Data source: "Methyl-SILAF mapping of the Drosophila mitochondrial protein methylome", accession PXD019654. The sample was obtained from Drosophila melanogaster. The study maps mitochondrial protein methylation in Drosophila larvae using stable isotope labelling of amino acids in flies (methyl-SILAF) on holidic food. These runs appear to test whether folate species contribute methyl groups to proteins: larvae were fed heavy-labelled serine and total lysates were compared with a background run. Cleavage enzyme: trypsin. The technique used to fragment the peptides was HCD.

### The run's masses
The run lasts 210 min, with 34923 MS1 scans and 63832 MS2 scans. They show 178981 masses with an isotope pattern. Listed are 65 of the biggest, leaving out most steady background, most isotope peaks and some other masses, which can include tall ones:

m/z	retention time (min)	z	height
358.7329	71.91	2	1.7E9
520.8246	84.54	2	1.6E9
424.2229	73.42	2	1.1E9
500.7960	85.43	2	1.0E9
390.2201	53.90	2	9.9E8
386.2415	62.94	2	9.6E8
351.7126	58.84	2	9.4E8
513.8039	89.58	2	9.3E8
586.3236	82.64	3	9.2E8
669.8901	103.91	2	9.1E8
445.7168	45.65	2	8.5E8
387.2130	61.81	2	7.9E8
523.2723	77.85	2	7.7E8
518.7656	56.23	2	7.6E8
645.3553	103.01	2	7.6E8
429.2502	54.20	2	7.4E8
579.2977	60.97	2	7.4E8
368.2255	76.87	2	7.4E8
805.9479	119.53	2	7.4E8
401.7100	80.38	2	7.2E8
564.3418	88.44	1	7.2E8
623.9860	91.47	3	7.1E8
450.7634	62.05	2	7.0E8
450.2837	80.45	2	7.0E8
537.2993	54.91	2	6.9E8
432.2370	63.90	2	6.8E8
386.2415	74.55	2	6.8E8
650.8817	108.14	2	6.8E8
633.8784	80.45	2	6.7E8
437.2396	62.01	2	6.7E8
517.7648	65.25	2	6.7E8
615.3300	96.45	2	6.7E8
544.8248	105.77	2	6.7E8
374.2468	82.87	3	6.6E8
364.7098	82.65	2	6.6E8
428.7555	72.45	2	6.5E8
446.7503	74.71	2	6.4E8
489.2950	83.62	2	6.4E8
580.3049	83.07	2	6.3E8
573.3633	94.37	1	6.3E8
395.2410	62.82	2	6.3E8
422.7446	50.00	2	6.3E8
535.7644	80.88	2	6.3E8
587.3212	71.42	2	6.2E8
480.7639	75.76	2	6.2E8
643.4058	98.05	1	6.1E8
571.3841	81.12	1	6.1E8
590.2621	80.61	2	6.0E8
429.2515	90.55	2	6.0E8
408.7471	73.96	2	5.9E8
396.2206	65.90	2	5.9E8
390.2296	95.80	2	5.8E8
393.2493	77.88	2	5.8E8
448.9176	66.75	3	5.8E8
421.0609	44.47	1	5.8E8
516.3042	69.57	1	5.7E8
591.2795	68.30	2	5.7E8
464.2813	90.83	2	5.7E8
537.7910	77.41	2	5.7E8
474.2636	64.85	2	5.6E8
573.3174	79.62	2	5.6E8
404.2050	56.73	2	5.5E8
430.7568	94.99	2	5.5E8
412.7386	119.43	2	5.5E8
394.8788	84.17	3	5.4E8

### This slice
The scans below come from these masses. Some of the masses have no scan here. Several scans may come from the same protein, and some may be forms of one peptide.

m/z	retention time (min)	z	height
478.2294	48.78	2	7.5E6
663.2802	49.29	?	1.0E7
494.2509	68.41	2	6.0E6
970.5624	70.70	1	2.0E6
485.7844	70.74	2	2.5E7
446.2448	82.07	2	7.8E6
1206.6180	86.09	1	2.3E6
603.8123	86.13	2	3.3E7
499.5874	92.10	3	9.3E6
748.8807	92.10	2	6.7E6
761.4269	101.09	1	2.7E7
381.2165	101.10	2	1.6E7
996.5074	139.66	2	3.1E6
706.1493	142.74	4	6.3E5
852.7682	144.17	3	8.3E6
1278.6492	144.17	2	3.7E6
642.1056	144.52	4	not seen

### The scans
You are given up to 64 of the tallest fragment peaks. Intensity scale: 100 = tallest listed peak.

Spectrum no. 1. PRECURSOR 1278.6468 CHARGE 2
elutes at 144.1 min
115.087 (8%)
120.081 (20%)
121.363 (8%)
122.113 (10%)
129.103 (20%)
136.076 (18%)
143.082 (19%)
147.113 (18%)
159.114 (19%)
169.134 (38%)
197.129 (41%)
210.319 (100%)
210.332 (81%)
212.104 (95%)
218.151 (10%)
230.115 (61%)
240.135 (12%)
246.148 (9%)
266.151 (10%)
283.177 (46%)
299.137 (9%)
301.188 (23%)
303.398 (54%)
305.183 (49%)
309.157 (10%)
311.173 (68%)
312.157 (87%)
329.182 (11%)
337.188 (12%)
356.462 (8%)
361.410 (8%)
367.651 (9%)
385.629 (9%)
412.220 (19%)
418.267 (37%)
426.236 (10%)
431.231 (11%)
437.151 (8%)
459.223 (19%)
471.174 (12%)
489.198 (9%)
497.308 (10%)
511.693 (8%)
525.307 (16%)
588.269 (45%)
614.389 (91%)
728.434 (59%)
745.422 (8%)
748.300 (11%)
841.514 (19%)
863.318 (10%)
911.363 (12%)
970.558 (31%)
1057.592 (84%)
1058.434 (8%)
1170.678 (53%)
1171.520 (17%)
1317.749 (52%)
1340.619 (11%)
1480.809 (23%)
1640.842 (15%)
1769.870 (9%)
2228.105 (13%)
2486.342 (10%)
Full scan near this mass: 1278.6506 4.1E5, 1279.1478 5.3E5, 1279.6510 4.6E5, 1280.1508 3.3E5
Annotated peaks: y1 +K at 147.113; y2 +A at 218.151; y3 +S at 305.183; y4 +L at 418.267; y6 +PV at 614.389; y7 +N at 728.434; y8 +I at 841.514; y9 +E at 970.558; y10 +S at 1057.592; y11 +L at 1170.678; y12 +F at 1317.749; y13 +Y at 1480.809; y14 +C(cam) at 1640.842; y15 +E at 1769.870; y19 at 2228.105; b2 +AA at 143.082; b3 +S at 230.115; b4 +V at 329.182; b5 +P at 426.236; b6 +V at 525.307; y1-H2O at 129.103; b3-H2O at 212.104; b4-H2O at 311.173; a2 at 115.087; a4 at 301.188; a6 at 497.308; int. VP-CO at 169.134; int. VP at 197.129; int. PVD at 312.157; int. FEC(cam) at 437.151; int. PVDF at 459.223; int. C(cam)YF at 471.174; int. PVDFE at 588.269; int. PVDFEC(cam) at 748.300; imm F at 120.081; imm Y at 136.076
Rank 1: AASVPVDFEC(cam)YFLSEINPVLSAK [0.99]
Source protein: Isocitric dehydrogenase subunit beta (Idh3b, Q9VD58)

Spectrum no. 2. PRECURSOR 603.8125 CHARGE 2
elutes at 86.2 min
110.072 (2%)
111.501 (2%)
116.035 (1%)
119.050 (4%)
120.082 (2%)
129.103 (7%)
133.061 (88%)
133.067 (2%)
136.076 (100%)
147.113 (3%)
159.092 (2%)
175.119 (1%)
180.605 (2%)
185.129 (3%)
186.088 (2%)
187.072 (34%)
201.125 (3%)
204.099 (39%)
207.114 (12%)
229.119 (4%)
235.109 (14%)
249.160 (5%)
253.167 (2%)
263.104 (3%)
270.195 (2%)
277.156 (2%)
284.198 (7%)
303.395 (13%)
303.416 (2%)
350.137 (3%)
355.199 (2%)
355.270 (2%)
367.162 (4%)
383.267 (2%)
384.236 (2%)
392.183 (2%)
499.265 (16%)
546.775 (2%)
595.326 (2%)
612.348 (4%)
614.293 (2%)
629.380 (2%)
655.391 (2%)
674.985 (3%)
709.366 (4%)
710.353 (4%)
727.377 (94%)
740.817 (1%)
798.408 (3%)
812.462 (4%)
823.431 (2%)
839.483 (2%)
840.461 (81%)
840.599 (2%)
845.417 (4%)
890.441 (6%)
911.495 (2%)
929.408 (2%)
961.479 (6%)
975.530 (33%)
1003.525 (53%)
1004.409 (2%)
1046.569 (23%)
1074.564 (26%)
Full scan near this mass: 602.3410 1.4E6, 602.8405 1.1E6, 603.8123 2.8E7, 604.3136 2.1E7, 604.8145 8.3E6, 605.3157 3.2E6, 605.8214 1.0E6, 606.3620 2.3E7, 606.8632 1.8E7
Annotated peaks: y1 +N at 133.061; y2 +A at 204.099; y3 +Y at 367.162; b2 +LR at 270.195; b3 +N at 384.236; b4 +D at 499.265; b5 +L at 612.348; b6 +D at 727.377; b7 +L at 840.461; b8 +Y at 1003.525; b9 +A at 1074.564; y1-NH3 at 116.035; y2-H2O at 186.088; y2-NH3 at 187.072; y3-NH3 at 350.137; b2-NH3 at 253.167; b5-NH3 at 595.326; b6-H2O at 709.366; b6-NH3 at 710.353; b7-NH3 at 823.431; a7 at 812.462; a8 at 975.530; a9 at 1046.569; int. DL-CO at 201.125; int. YA-CO at 207.114; int. DL at 229.119; int. YA at 235.109; int. LY-CO at 249.160; int. LY at 277.156; int. DLY at 392.183; imm Y at 136.076
Rank 1: LRNDLDLYAN [0.99]
Source protein: Isocitric dehydrogenase subunit beta (Idh3b, Q9VD58)

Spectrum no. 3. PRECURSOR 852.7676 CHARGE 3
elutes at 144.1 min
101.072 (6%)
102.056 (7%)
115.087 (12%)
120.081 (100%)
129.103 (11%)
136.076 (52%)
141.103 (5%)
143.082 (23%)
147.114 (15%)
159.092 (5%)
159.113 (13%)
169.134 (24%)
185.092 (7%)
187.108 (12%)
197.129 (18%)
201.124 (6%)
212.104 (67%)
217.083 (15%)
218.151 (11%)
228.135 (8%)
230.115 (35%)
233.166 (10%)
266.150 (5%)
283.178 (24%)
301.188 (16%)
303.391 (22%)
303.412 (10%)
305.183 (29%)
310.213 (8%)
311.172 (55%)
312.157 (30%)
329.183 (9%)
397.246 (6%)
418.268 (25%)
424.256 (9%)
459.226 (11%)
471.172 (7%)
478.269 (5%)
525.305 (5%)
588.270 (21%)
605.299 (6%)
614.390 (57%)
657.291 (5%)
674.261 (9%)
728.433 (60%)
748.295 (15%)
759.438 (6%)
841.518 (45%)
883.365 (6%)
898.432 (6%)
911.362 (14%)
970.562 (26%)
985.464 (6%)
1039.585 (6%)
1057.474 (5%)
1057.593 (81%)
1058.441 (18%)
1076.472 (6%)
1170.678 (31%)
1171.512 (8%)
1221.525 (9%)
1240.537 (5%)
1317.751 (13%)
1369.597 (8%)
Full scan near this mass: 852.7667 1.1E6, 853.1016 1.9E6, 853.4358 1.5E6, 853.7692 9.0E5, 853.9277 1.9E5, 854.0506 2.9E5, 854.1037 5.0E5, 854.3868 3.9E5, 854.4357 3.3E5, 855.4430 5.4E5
Same neutral mass as scan 1, at another charge and at about the same time. Recurring here: that scan's y4, y6, y7, y8, y9, y10, y11 and y12.
Annotated peaks: y1 +K at 147.114; y2 +A at 218.151; y3 +S at 305.183; y4 +L at 418.268; y6 +PV at 614.390; y7 +N at 728.433; y8 +I at 841.518; y9 +E at 970.562; y10 +S at 1057.593; y11 +L at 1170.678; y12 +F at 1317.751; b2 +AA at 143.082; b3 +S at 230.115; b4 +V at 329.183; b6 +PV at 525.305; b10 at 1076.472; y1-H2O at 129.103; y2-NH3 at 201.124; y10-H2O at 1039.585; b3-H2O at 212.104; b4-H2O at 311.172; b9-H2O at 898.432; b11-H2O at 1221.525; a2 at 115.087; a4 at 301.188; int. SV-CO at 159.113; int. VP-CO at 169.134; int. SV at 187.108; int. VP at 197.129; int. SE at 217.083; int. IN at 228.135; int. PVL at 310.213; int. PVD at 312.157; int. PVLS at 397.246; int. INPV at 424.256; int. PVDF at 459.226; int. C(cam)YF at 471.172; int. PVDFE at 588.270; int. PVDFEC(cam) at 748.295; imm E at 102.056; imm F at 120.081; imm Y at 136.076
Rank 1: AASVPVDFEC(cam)YFLSEINPVLSAK [0.99]
Source protein: Isocitric dehydrogenase subunit beta (Idh3b, Q9VD58)

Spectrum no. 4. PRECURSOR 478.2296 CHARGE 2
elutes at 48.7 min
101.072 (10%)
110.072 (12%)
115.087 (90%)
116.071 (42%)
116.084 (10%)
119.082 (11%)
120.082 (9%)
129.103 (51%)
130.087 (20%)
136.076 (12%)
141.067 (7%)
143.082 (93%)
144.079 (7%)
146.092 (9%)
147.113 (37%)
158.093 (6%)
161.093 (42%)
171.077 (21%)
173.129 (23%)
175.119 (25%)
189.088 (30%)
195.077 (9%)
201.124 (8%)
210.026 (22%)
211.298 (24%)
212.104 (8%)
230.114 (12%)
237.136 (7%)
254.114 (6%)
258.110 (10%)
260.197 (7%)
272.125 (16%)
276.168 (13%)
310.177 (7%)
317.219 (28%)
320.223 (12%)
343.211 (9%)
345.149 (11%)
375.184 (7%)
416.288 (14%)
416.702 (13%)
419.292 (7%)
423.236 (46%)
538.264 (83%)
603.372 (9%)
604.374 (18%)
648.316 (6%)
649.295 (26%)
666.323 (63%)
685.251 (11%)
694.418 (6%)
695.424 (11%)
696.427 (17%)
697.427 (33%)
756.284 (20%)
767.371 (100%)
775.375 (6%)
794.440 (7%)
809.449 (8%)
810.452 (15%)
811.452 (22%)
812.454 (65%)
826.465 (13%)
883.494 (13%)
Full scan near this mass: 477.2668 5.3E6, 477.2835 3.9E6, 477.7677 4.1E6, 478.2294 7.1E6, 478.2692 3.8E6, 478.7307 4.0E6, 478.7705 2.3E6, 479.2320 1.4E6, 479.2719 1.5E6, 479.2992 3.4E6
Annotated peaks: y1 +R at 175.119; y2 +T at 276.168; y3 +F at 423.236; y4 +D at 538.264; y5 +Q at 666.323; y6 +T at 767.371; b2 +ST at 189.088; y1-NH3 at 158.093; y5-H2O at 648.316; y5-NH3 at 649.295; y6-H2O^2 at 375.184; b2-H2O at 171.077; b3-H2O at 272.125; a2 at 161.093; imm Q at 101.072; imm F at 120.082
Rank 1: STTQDFTR [0.99]
Source protein: Isocitric dehydrogenase subunit beta (Idh3b, Q9VD58)

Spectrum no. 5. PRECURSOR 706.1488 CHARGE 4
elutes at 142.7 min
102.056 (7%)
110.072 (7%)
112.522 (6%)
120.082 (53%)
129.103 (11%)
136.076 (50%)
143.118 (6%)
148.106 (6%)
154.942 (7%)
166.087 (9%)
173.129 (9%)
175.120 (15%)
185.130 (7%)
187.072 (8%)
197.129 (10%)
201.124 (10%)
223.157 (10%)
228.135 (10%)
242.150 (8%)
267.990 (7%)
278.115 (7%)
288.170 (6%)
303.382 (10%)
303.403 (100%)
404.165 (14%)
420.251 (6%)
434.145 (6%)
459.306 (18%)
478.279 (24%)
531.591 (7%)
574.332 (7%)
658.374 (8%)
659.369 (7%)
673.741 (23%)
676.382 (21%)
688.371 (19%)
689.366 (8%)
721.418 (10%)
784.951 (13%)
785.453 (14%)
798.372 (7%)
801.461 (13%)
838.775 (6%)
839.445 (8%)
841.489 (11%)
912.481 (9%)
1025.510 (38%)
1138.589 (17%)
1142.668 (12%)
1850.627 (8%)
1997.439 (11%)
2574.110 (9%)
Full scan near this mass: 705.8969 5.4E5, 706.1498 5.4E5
Annotated peaks: y1 +R at 175.120; y4 +GKV at 459.306; y5 +D at 574.332; y6 +N at 688.371; y7 +L at 801.461; y10 +NKV at 1142.668; y14^2 at 784.951; y15^2 +I at 841.489; b4 at 478.279; b5^2 +P at 288.170; b6 +T at 676.382; b7 +Y at 839.445; b9 +GE at 1025.510; b10 +I at 1138.589; b6-H2O at 658.374; a2 at 223.157; int. AI at 185.130; int. GE at 187.072; int. IN at 228.135; int. IQ at 242.150; imm E at 102.056; imm H at 110.072; imm Y at 136.076; y14^2 isotope at 785.453
Rank 1: HINLPTYGEIIQNAINKVLNDGKVR at M+2 [0.99]
Source protein: Isocitric dehydrogenase subunit beta (Idh3b, Q9VD58)

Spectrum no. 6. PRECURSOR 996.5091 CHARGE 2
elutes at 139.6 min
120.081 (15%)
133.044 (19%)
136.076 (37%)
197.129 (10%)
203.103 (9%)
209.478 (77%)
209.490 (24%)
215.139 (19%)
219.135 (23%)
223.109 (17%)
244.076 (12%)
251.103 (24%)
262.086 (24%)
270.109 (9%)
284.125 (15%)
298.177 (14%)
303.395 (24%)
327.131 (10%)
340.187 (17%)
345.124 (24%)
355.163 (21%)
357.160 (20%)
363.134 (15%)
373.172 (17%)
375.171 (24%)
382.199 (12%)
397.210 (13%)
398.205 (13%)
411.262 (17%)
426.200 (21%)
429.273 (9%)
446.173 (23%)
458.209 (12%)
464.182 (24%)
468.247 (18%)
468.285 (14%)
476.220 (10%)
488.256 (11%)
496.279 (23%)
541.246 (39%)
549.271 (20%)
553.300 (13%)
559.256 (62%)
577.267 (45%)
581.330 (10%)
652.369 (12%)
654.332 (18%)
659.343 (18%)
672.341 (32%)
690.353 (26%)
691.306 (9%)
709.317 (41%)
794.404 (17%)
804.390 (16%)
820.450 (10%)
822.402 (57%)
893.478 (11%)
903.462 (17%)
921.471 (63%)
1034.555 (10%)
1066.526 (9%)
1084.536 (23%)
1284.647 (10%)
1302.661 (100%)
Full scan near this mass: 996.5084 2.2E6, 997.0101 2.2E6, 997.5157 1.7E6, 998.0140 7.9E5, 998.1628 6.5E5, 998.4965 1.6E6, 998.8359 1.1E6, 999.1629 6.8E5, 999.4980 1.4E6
Annotated peaks: y2 +SL at 219.135; y3 +Y at 382.199; y7 at 820.450; y13 at 1302.661; b2 +TT at 203.103; b3 +C(cam) at 363.134; b4 +T at 464.182; b5 +L at 577.267; b6 +I at 690.353; y13-H2O at 1284.647; b3-H2O at 345.124; b4-H2O at 446.173; b5-H2O at 559.256; b6-H2O at 672.341; a5 at 549.271; int. PGD at 270.109; int. GPE at 284.125; int. PGDG at 327.131; int. PEL at 340.187; int. C(cam)TL-H2O at 357.160; int. C(cam)TL at 375.171; int. GPEL at 397.210; int. PGDGV at 426.200; int. TC(cam)TL at 476.220; int. C(cam)TLI at 488.256; imm C(cam) at 133.044; imm Y at 136.076
Rank 1: TTC(cam)TLIPGDGVGPELVYSL [0.90]
Source protein: Isocitric dehydrogenase subunit beta (Idh3b, Q9VD58)

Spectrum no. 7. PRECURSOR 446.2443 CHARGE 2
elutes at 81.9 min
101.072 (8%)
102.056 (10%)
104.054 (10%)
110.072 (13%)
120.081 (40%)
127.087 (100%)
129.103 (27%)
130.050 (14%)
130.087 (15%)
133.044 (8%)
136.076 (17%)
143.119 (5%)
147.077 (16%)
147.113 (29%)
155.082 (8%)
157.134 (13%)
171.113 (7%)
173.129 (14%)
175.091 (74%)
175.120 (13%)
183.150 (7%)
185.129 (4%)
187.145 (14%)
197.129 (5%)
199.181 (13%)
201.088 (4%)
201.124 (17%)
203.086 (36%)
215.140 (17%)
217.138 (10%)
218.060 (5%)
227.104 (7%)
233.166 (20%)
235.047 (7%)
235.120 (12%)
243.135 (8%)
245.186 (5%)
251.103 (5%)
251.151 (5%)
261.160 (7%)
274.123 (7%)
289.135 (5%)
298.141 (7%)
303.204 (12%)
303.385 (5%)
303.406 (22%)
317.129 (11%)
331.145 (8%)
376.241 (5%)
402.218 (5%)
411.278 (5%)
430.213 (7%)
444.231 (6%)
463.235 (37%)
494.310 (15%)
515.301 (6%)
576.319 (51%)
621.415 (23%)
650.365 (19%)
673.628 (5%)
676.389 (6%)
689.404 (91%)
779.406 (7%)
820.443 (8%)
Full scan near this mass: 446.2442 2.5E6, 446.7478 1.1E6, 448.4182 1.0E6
Annotated peaks: y1 +K at 147.113; y3 +GV at 303.204; y4 +C(cam) at 463.235; y5 +L at 576.319; y6 +L at 689.404; y7 +M at 820.443; b2 +AM at 203.086; y1-H2O at 129.103; y1-NH3 at 130.087; a2 at 175.091; int. C(cam)GV at 317.129; int. LC(cam)G at 331.145; int. LC(cam)GV at 430.213; int. LLC(cam)G at 444.231; imm M at 104.054; imm C(cam) at 133.044
Rank 1: AMLLC(cam)GVK [0.99]
Source protein: Isocitric dehydrogenase subunit beta (Idh3b, Q9VD58)

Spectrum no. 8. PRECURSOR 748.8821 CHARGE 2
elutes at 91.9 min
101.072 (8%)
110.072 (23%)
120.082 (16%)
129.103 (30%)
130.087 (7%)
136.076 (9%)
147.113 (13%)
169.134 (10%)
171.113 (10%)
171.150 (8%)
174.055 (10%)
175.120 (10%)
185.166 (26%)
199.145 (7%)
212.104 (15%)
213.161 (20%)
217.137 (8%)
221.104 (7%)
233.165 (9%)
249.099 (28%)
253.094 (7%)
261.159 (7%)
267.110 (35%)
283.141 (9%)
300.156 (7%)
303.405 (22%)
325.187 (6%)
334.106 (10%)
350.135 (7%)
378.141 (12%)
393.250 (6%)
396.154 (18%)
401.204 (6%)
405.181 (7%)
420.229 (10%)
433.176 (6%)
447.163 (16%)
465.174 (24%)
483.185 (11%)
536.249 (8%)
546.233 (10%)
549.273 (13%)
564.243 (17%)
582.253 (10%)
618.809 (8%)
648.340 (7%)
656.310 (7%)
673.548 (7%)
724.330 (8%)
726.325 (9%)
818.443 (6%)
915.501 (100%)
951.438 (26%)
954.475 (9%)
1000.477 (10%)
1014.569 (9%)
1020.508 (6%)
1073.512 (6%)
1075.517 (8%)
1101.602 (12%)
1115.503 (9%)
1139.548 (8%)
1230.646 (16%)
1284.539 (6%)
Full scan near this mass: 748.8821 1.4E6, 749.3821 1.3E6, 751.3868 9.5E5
Annotated peaks: y1 +K at 147.113; y3 +C(cam)L at 420.229; y4 +E at 549.273; y5 +V at 648.340; y7 +GI at 818.443; y8 +P at 915.501; y9 +V at 1014.569; y10 +S at 1101.602; y11 +E at 1230.646; b2 +EH at 267.110; b3 +E at 396.154; b4 +S at 483.185; b5 +V at 582.253; y1-H2O at 129.103; y1-NH3 at 130.087; b2-H2O at 249.099; b3-H2O at 378.141; b4-H2O at 465.174; b5-H2O at 564.243; int. GI at 171.113; int. IV-CO at 185.166; int. IV at 213.161; int. PGIVEC(cam) at 656.310; imm H at 110.072
Rank 1: EHESVPGIVEC(cam)LK [0.90]
Source protein: Isocitric dehydrogenase subunit beta (Idh3b, Q9VD58)

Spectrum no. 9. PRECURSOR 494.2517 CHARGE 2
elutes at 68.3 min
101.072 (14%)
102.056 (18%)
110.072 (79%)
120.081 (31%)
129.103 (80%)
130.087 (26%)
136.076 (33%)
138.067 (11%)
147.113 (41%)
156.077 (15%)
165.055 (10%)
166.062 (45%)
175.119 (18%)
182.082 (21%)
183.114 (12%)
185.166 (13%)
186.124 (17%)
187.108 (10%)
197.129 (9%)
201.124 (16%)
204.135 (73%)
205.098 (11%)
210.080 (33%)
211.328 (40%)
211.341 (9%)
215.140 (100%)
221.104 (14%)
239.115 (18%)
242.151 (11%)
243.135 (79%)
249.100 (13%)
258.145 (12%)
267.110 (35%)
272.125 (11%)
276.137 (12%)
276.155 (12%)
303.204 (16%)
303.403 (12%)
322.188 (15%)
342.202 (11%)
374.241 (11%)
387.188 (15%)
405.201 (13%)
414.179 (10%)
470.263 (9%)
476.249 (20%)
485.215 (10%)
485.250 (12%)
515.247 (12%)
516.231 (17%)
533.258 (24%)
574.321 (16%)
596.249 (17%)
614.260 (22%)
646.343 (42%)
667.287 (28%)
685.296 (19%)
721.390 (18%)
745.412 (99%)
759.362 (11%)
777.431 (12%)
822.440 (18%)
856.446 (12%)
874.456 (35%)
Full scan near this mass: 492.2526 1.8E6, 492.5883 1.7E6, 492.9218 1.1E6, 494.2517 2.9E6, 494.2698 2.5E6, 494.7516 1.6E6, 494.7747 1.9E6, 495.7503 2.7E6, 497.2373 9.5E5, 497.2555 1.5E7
Annotated peaks: y1 +K at 147.113; y2 +G at 204.135; y3 +V at 303.204; y4 +A at 374.241; y6 +AE at 574.321; y7 +F at 721.390; y8 +T at 822.440; b1 +(fo)-H at 166.062; b2 +T at 267.110; b3 +F at 414.179; b4 +A at 485.215; b5 +E at 614.260; b6 +A at 685.296; y1-H2O at 129.103; y1-NH3 at 130.087; y2-H2O at 186.124; y2-NH3 at 187.108; b2-H2O at 249.100; b5-H2O at 596.249; b6-H2O at 667.287; a1 at 138.067; a2 at 239.115; p-H2O^2 at 485.250; int. AEA at 272.125; imm E at 102.056; imm H at 110.072; imm F at 120.081
Rank 1: (fo)-HTFAEAVGK [0.90]
Source protein: Isocitric dehydrogenase subunit beta (Idh3b, Q9VD58)

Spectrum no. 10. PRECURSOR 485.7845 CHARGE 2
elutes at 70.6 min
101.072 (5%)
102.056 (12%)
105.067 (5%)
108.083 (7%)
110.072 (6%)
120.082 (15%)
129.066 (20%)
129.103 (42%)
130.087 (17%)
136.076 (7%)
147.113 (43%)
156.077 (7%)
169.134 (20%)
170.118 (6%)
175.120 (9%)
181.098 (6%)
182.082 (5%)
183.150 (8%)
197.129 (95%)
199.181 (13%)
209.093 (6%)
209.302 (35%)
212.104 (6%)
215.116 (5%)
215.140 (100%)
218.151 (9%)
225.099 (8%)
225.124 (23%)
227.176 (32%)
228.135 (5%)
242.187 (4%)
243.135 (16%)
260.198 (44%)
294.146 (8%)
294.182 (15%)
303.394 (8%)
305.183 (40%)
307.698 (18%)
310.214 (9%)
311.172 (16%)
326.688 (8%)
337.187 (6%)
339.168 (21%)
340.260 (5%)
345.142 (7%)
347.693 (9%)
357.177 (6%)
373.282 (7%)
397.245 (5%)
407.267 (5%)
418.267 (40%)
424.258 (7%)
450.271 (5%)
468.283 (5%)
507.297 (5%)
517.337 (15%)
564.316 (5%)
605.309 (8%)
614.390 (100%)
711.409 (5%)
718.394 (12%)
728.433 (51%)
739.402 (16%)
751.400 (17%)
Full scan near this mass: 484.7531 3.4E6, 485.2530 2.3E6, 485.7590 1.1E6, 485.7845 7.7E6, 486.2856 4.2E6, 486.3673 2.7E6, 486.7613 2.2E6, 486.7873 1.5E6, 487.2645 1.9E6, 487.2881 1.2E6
Against scan 1, this peptide measures about 1585.72 Da lighter. The peaks in common include scan 1's y1, y2, y3, y4, y6 and y7.
Annotated peaks: y1 +K at 147.113; y2 +A at 218.151; y3 +S at 305.183; y4 +L at 418.267; y5 +V at 517.337; y6 +P at 614.390; y6^2 at 307.698; y7 +N at 728.433; b2 +EI at 243.135; b3 +N at 357.177; y1-H2O at 129.103; y1-NH3 at 130.087; y7-NH3 at 711.409; b2-H2O at 225.124; b3-H2O at 339.168; a1 at 102.056; a2 at 215.140; int. PV-CO at 169.134; int. PV at 197.129; int. NP at 212.104; int. IN at 228.135; int. PVL at 310.214; int. NPV at 311.172; int. PVLS at 397.245; int. INPV at 424.258; int. PVLSA at 468.283
Rank 1: EINPVLSAK [0.99]
Source protein: Isocitric dehydrogenase subunit beta (Idh3b, Q9VD58)

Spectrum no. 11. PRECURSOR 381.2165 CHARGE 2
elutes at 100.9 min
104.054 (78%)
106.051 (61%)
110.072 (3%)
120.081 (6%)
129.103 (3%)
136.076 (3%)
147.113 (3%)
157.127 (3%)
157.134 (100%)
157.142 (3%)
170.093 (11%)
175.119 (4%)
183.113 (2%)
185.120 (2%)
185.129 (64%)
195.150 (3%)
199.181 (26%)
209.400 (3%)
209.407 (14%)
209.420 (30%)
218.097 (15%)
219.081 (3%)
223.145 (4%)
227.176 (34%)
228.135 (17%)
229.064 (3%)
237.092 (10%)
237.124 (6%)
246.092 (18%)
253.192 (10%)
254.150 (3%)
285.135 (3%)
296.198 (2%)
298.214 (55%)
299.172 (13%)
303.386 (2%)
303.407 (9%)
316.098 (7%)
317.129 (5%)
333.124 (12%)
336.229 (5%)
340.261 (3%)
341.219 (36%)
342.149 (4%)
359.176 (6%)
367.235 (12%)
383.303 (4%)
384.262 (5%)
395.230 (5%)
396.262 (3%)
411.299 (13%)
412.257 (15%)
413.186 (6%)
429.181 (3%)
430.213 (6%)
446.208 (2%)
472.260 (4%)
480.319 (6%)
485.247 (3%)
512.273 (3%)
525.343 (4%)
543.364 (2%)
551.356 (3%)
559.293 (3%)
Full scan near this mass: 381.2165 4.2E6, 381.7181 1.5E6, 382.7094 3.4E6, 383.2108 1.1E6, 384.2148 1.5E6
Annotated peaks: y1 +S at 106.051; y2 +M at 237.092; b2 +AI at 185.129; b3 +I at 298.214; b4 +L at 411.299; b5 +N at 525.343; y2-H2O at 219.081; y3-H2O at 333.124; y4-H2O at 446.208; y5-H2O at 559.293; a2 at 157.134; a4 at 383.303; int. II-CO at 199.181; int. NM-CO at 218.097; int. II at 227.176; int. LN at 228.135; int. NM at 246.092; int. IIL at 340.261; int. ILN at 341.219; int. LNM at 359.176; int. ILNM at 472.260; imm M at 104.054
Rank 1: AIILNMS [0.90]
Source protein: Isocitric dehydrogenase subunit beta (Idh3b, Q9VD58)

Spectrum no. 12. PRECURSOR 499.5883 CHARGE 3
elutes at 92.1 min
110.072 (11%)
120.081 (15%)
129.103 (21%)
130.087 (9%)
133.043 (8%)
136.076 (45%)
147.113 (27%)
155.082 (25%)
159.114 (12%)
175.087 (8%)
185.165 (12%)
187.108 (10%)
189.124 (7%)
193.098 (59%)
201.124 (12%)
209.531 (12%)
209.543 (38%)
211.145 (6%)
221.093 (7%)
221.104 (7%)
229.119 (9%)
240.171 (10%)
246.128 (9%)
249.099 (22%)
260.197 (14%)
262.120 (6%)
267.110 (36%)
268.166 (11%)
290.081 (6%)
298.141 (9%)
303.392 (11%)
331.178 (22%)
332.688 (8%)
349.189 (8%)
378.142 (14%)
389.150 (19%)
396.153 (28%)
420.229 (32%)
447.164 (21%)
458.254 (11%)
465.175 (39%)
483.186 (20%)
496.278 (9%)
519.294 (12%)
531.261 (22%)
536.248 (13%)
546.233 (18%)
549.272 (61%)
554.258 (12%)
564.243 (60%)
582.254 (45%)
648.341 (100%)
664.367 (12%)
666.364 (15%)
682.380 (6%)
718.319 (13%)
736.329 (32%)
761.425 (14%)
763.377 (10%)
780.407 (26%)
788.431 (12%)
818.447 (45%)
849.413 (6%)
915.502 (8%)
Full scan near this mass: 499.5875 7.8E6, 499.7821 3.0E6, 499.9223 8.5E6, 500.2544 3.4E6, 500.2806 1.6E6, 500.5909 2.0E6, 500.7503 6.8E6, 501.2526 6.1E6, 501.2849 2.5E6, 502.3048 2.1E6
Same neutral mass as scan 8, in a different charge state and at about the same time. The peaks in common include that scan's b4, b5, y1, y3, y4, y5, y7 and y8.
Annotated peaks: y1 +K at 147.113; y2 +L at 260.197; y3 +C(cam) at 420.229; y4 +E at 549.272; y5 +V at 648.341; y6 +I at 761.425; y7 +G at 818.447; y8 +P at 915.502; y8^2 at 458.254; b2 +EH at 267.110; b3 +E at 396.153; b4 +S at 483.186; b5 +V at 582.254; b7 +PG at 736.329; b8 +I at 849.413; y1-H2O at 129.103; y1-NH3 at 130.087; y4-H2O at 531.261; b2-H2O at 249.099; b3-H2O at 378.142; b4-H2O at 465.175; b5-H2O at 564.243; b7-H2O at 718.319; a5 at 554.258; int. PG at 155.082; int. SV-CO at 159.114; int. SV at 187.108; int. VE-CO at 201.124; int. VE at 229.119; int. PGI at 268.166; int. EC(cam) at 290.081; int. VEC(cam) at 389.150; int. PGIVE at 496.278; imm H at 110.072; imm C(cam) at 133.043
Rank 1: EHESVPGIVEC(cam)LK [0.99]
Source protein: Isocitric dehydrogenase subunit beta (Idh3b, Q9VD58)

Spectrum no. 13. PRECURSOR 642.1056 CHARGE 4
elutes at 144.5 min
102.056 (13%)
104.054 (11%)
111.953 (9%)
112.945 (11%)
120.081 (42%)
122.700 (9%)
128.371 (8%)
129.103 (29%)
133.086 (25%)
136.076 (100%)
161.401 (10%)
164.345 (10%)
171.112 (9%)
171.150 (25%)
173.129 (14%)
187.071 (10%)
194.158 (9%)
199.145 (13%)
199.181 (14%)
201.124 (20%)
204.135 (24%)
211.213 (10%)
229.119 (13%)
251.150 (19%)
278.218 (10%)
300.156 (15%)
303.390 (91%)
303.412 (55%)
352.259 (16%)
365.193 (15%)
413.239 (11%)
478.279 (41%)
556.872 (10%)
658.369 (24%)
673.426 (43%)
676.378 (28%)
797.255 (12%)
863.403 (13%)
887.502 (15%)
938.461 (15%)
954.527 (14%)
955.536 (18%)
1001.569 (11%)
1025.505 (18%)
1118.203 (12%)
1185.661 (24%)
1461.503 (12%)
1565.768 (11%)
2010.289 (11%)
Annotated peaks: y2 +GK at 204.135; y8 at 887.502; y11 +NAI at 1185.661; b2 +HI at 251.150; b3 +N at 365.193; b4 +L at 478.279; b6 +PT at 676.378; b9 +YGE at 1025.505; y1-H2O at 129.103; b6-H2O at 658.369; int. GEI at 300.156; int. GEII at 413.239; imm E at 102.056; imm Y at 136.076
Rank 1: HINLPTYGEIIQNAINKVLNDGK at M+1 [0.90]
Source protein: Isocitric dehydrogenase subunit beta (Idh3b, Q9VD58)

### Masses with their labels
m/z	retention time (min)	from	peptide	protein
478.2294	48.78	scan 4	STTQDFTR	Idh3b
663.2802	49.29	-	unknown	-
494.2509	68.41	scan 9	(fo)-HTFAEAVGK	Idh3b
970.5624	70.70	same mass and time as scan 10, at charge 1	EINPVLSAK	Idh3b
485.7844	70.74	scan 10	EINPVLSAK	Idh3b
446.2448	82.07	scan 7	AMLLC(cam)GVK	Idh3b
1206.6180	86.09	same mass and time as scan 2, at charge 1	LRNDLDLYAN	Idh3b
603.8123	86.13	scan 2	LRNDLDLYAN	Idh3b
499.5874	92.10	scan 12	EHESVPGIVEC(cam)LK	Idh3b
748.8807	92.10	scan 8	EHESVPGIVEC(cam)LK	Idh3b
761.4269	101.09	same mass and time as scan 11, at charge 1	AIILNMS	Idh3b
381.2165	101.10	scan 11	AIILNMS	Idh3b
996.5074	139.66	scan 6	TTC(cam)TLIPGDGVGPELVYSL	Idh3b
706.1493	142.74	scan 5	HINLPTYGEIIQNAINKVLNDGKVR at M+2	Idh3b
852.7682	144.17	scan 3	AASVPVDFEC(cam)YFLSEINPVLSAK	Idh3b
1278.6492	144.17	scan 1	AASVPVDFEC(cam)YFLSEINPVLSAK	Idh3b
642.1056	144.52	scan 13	HINLPTYGEIIQNAINKVLNDGK at M+1	Idh3b

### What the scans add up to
- Scans 1, 2, 3, 4, 5, 6, 7, 8, 9, 10, 11, 12 and 13: 11 peptides of Isocitric dehydrogenase subunit beta (Idh3b, Q9VD58). These scans cover residues 38-56, 62-84, 121-130, 164-176, 298-306, 313-320, 324-348 and 356-370 of its 370 residues.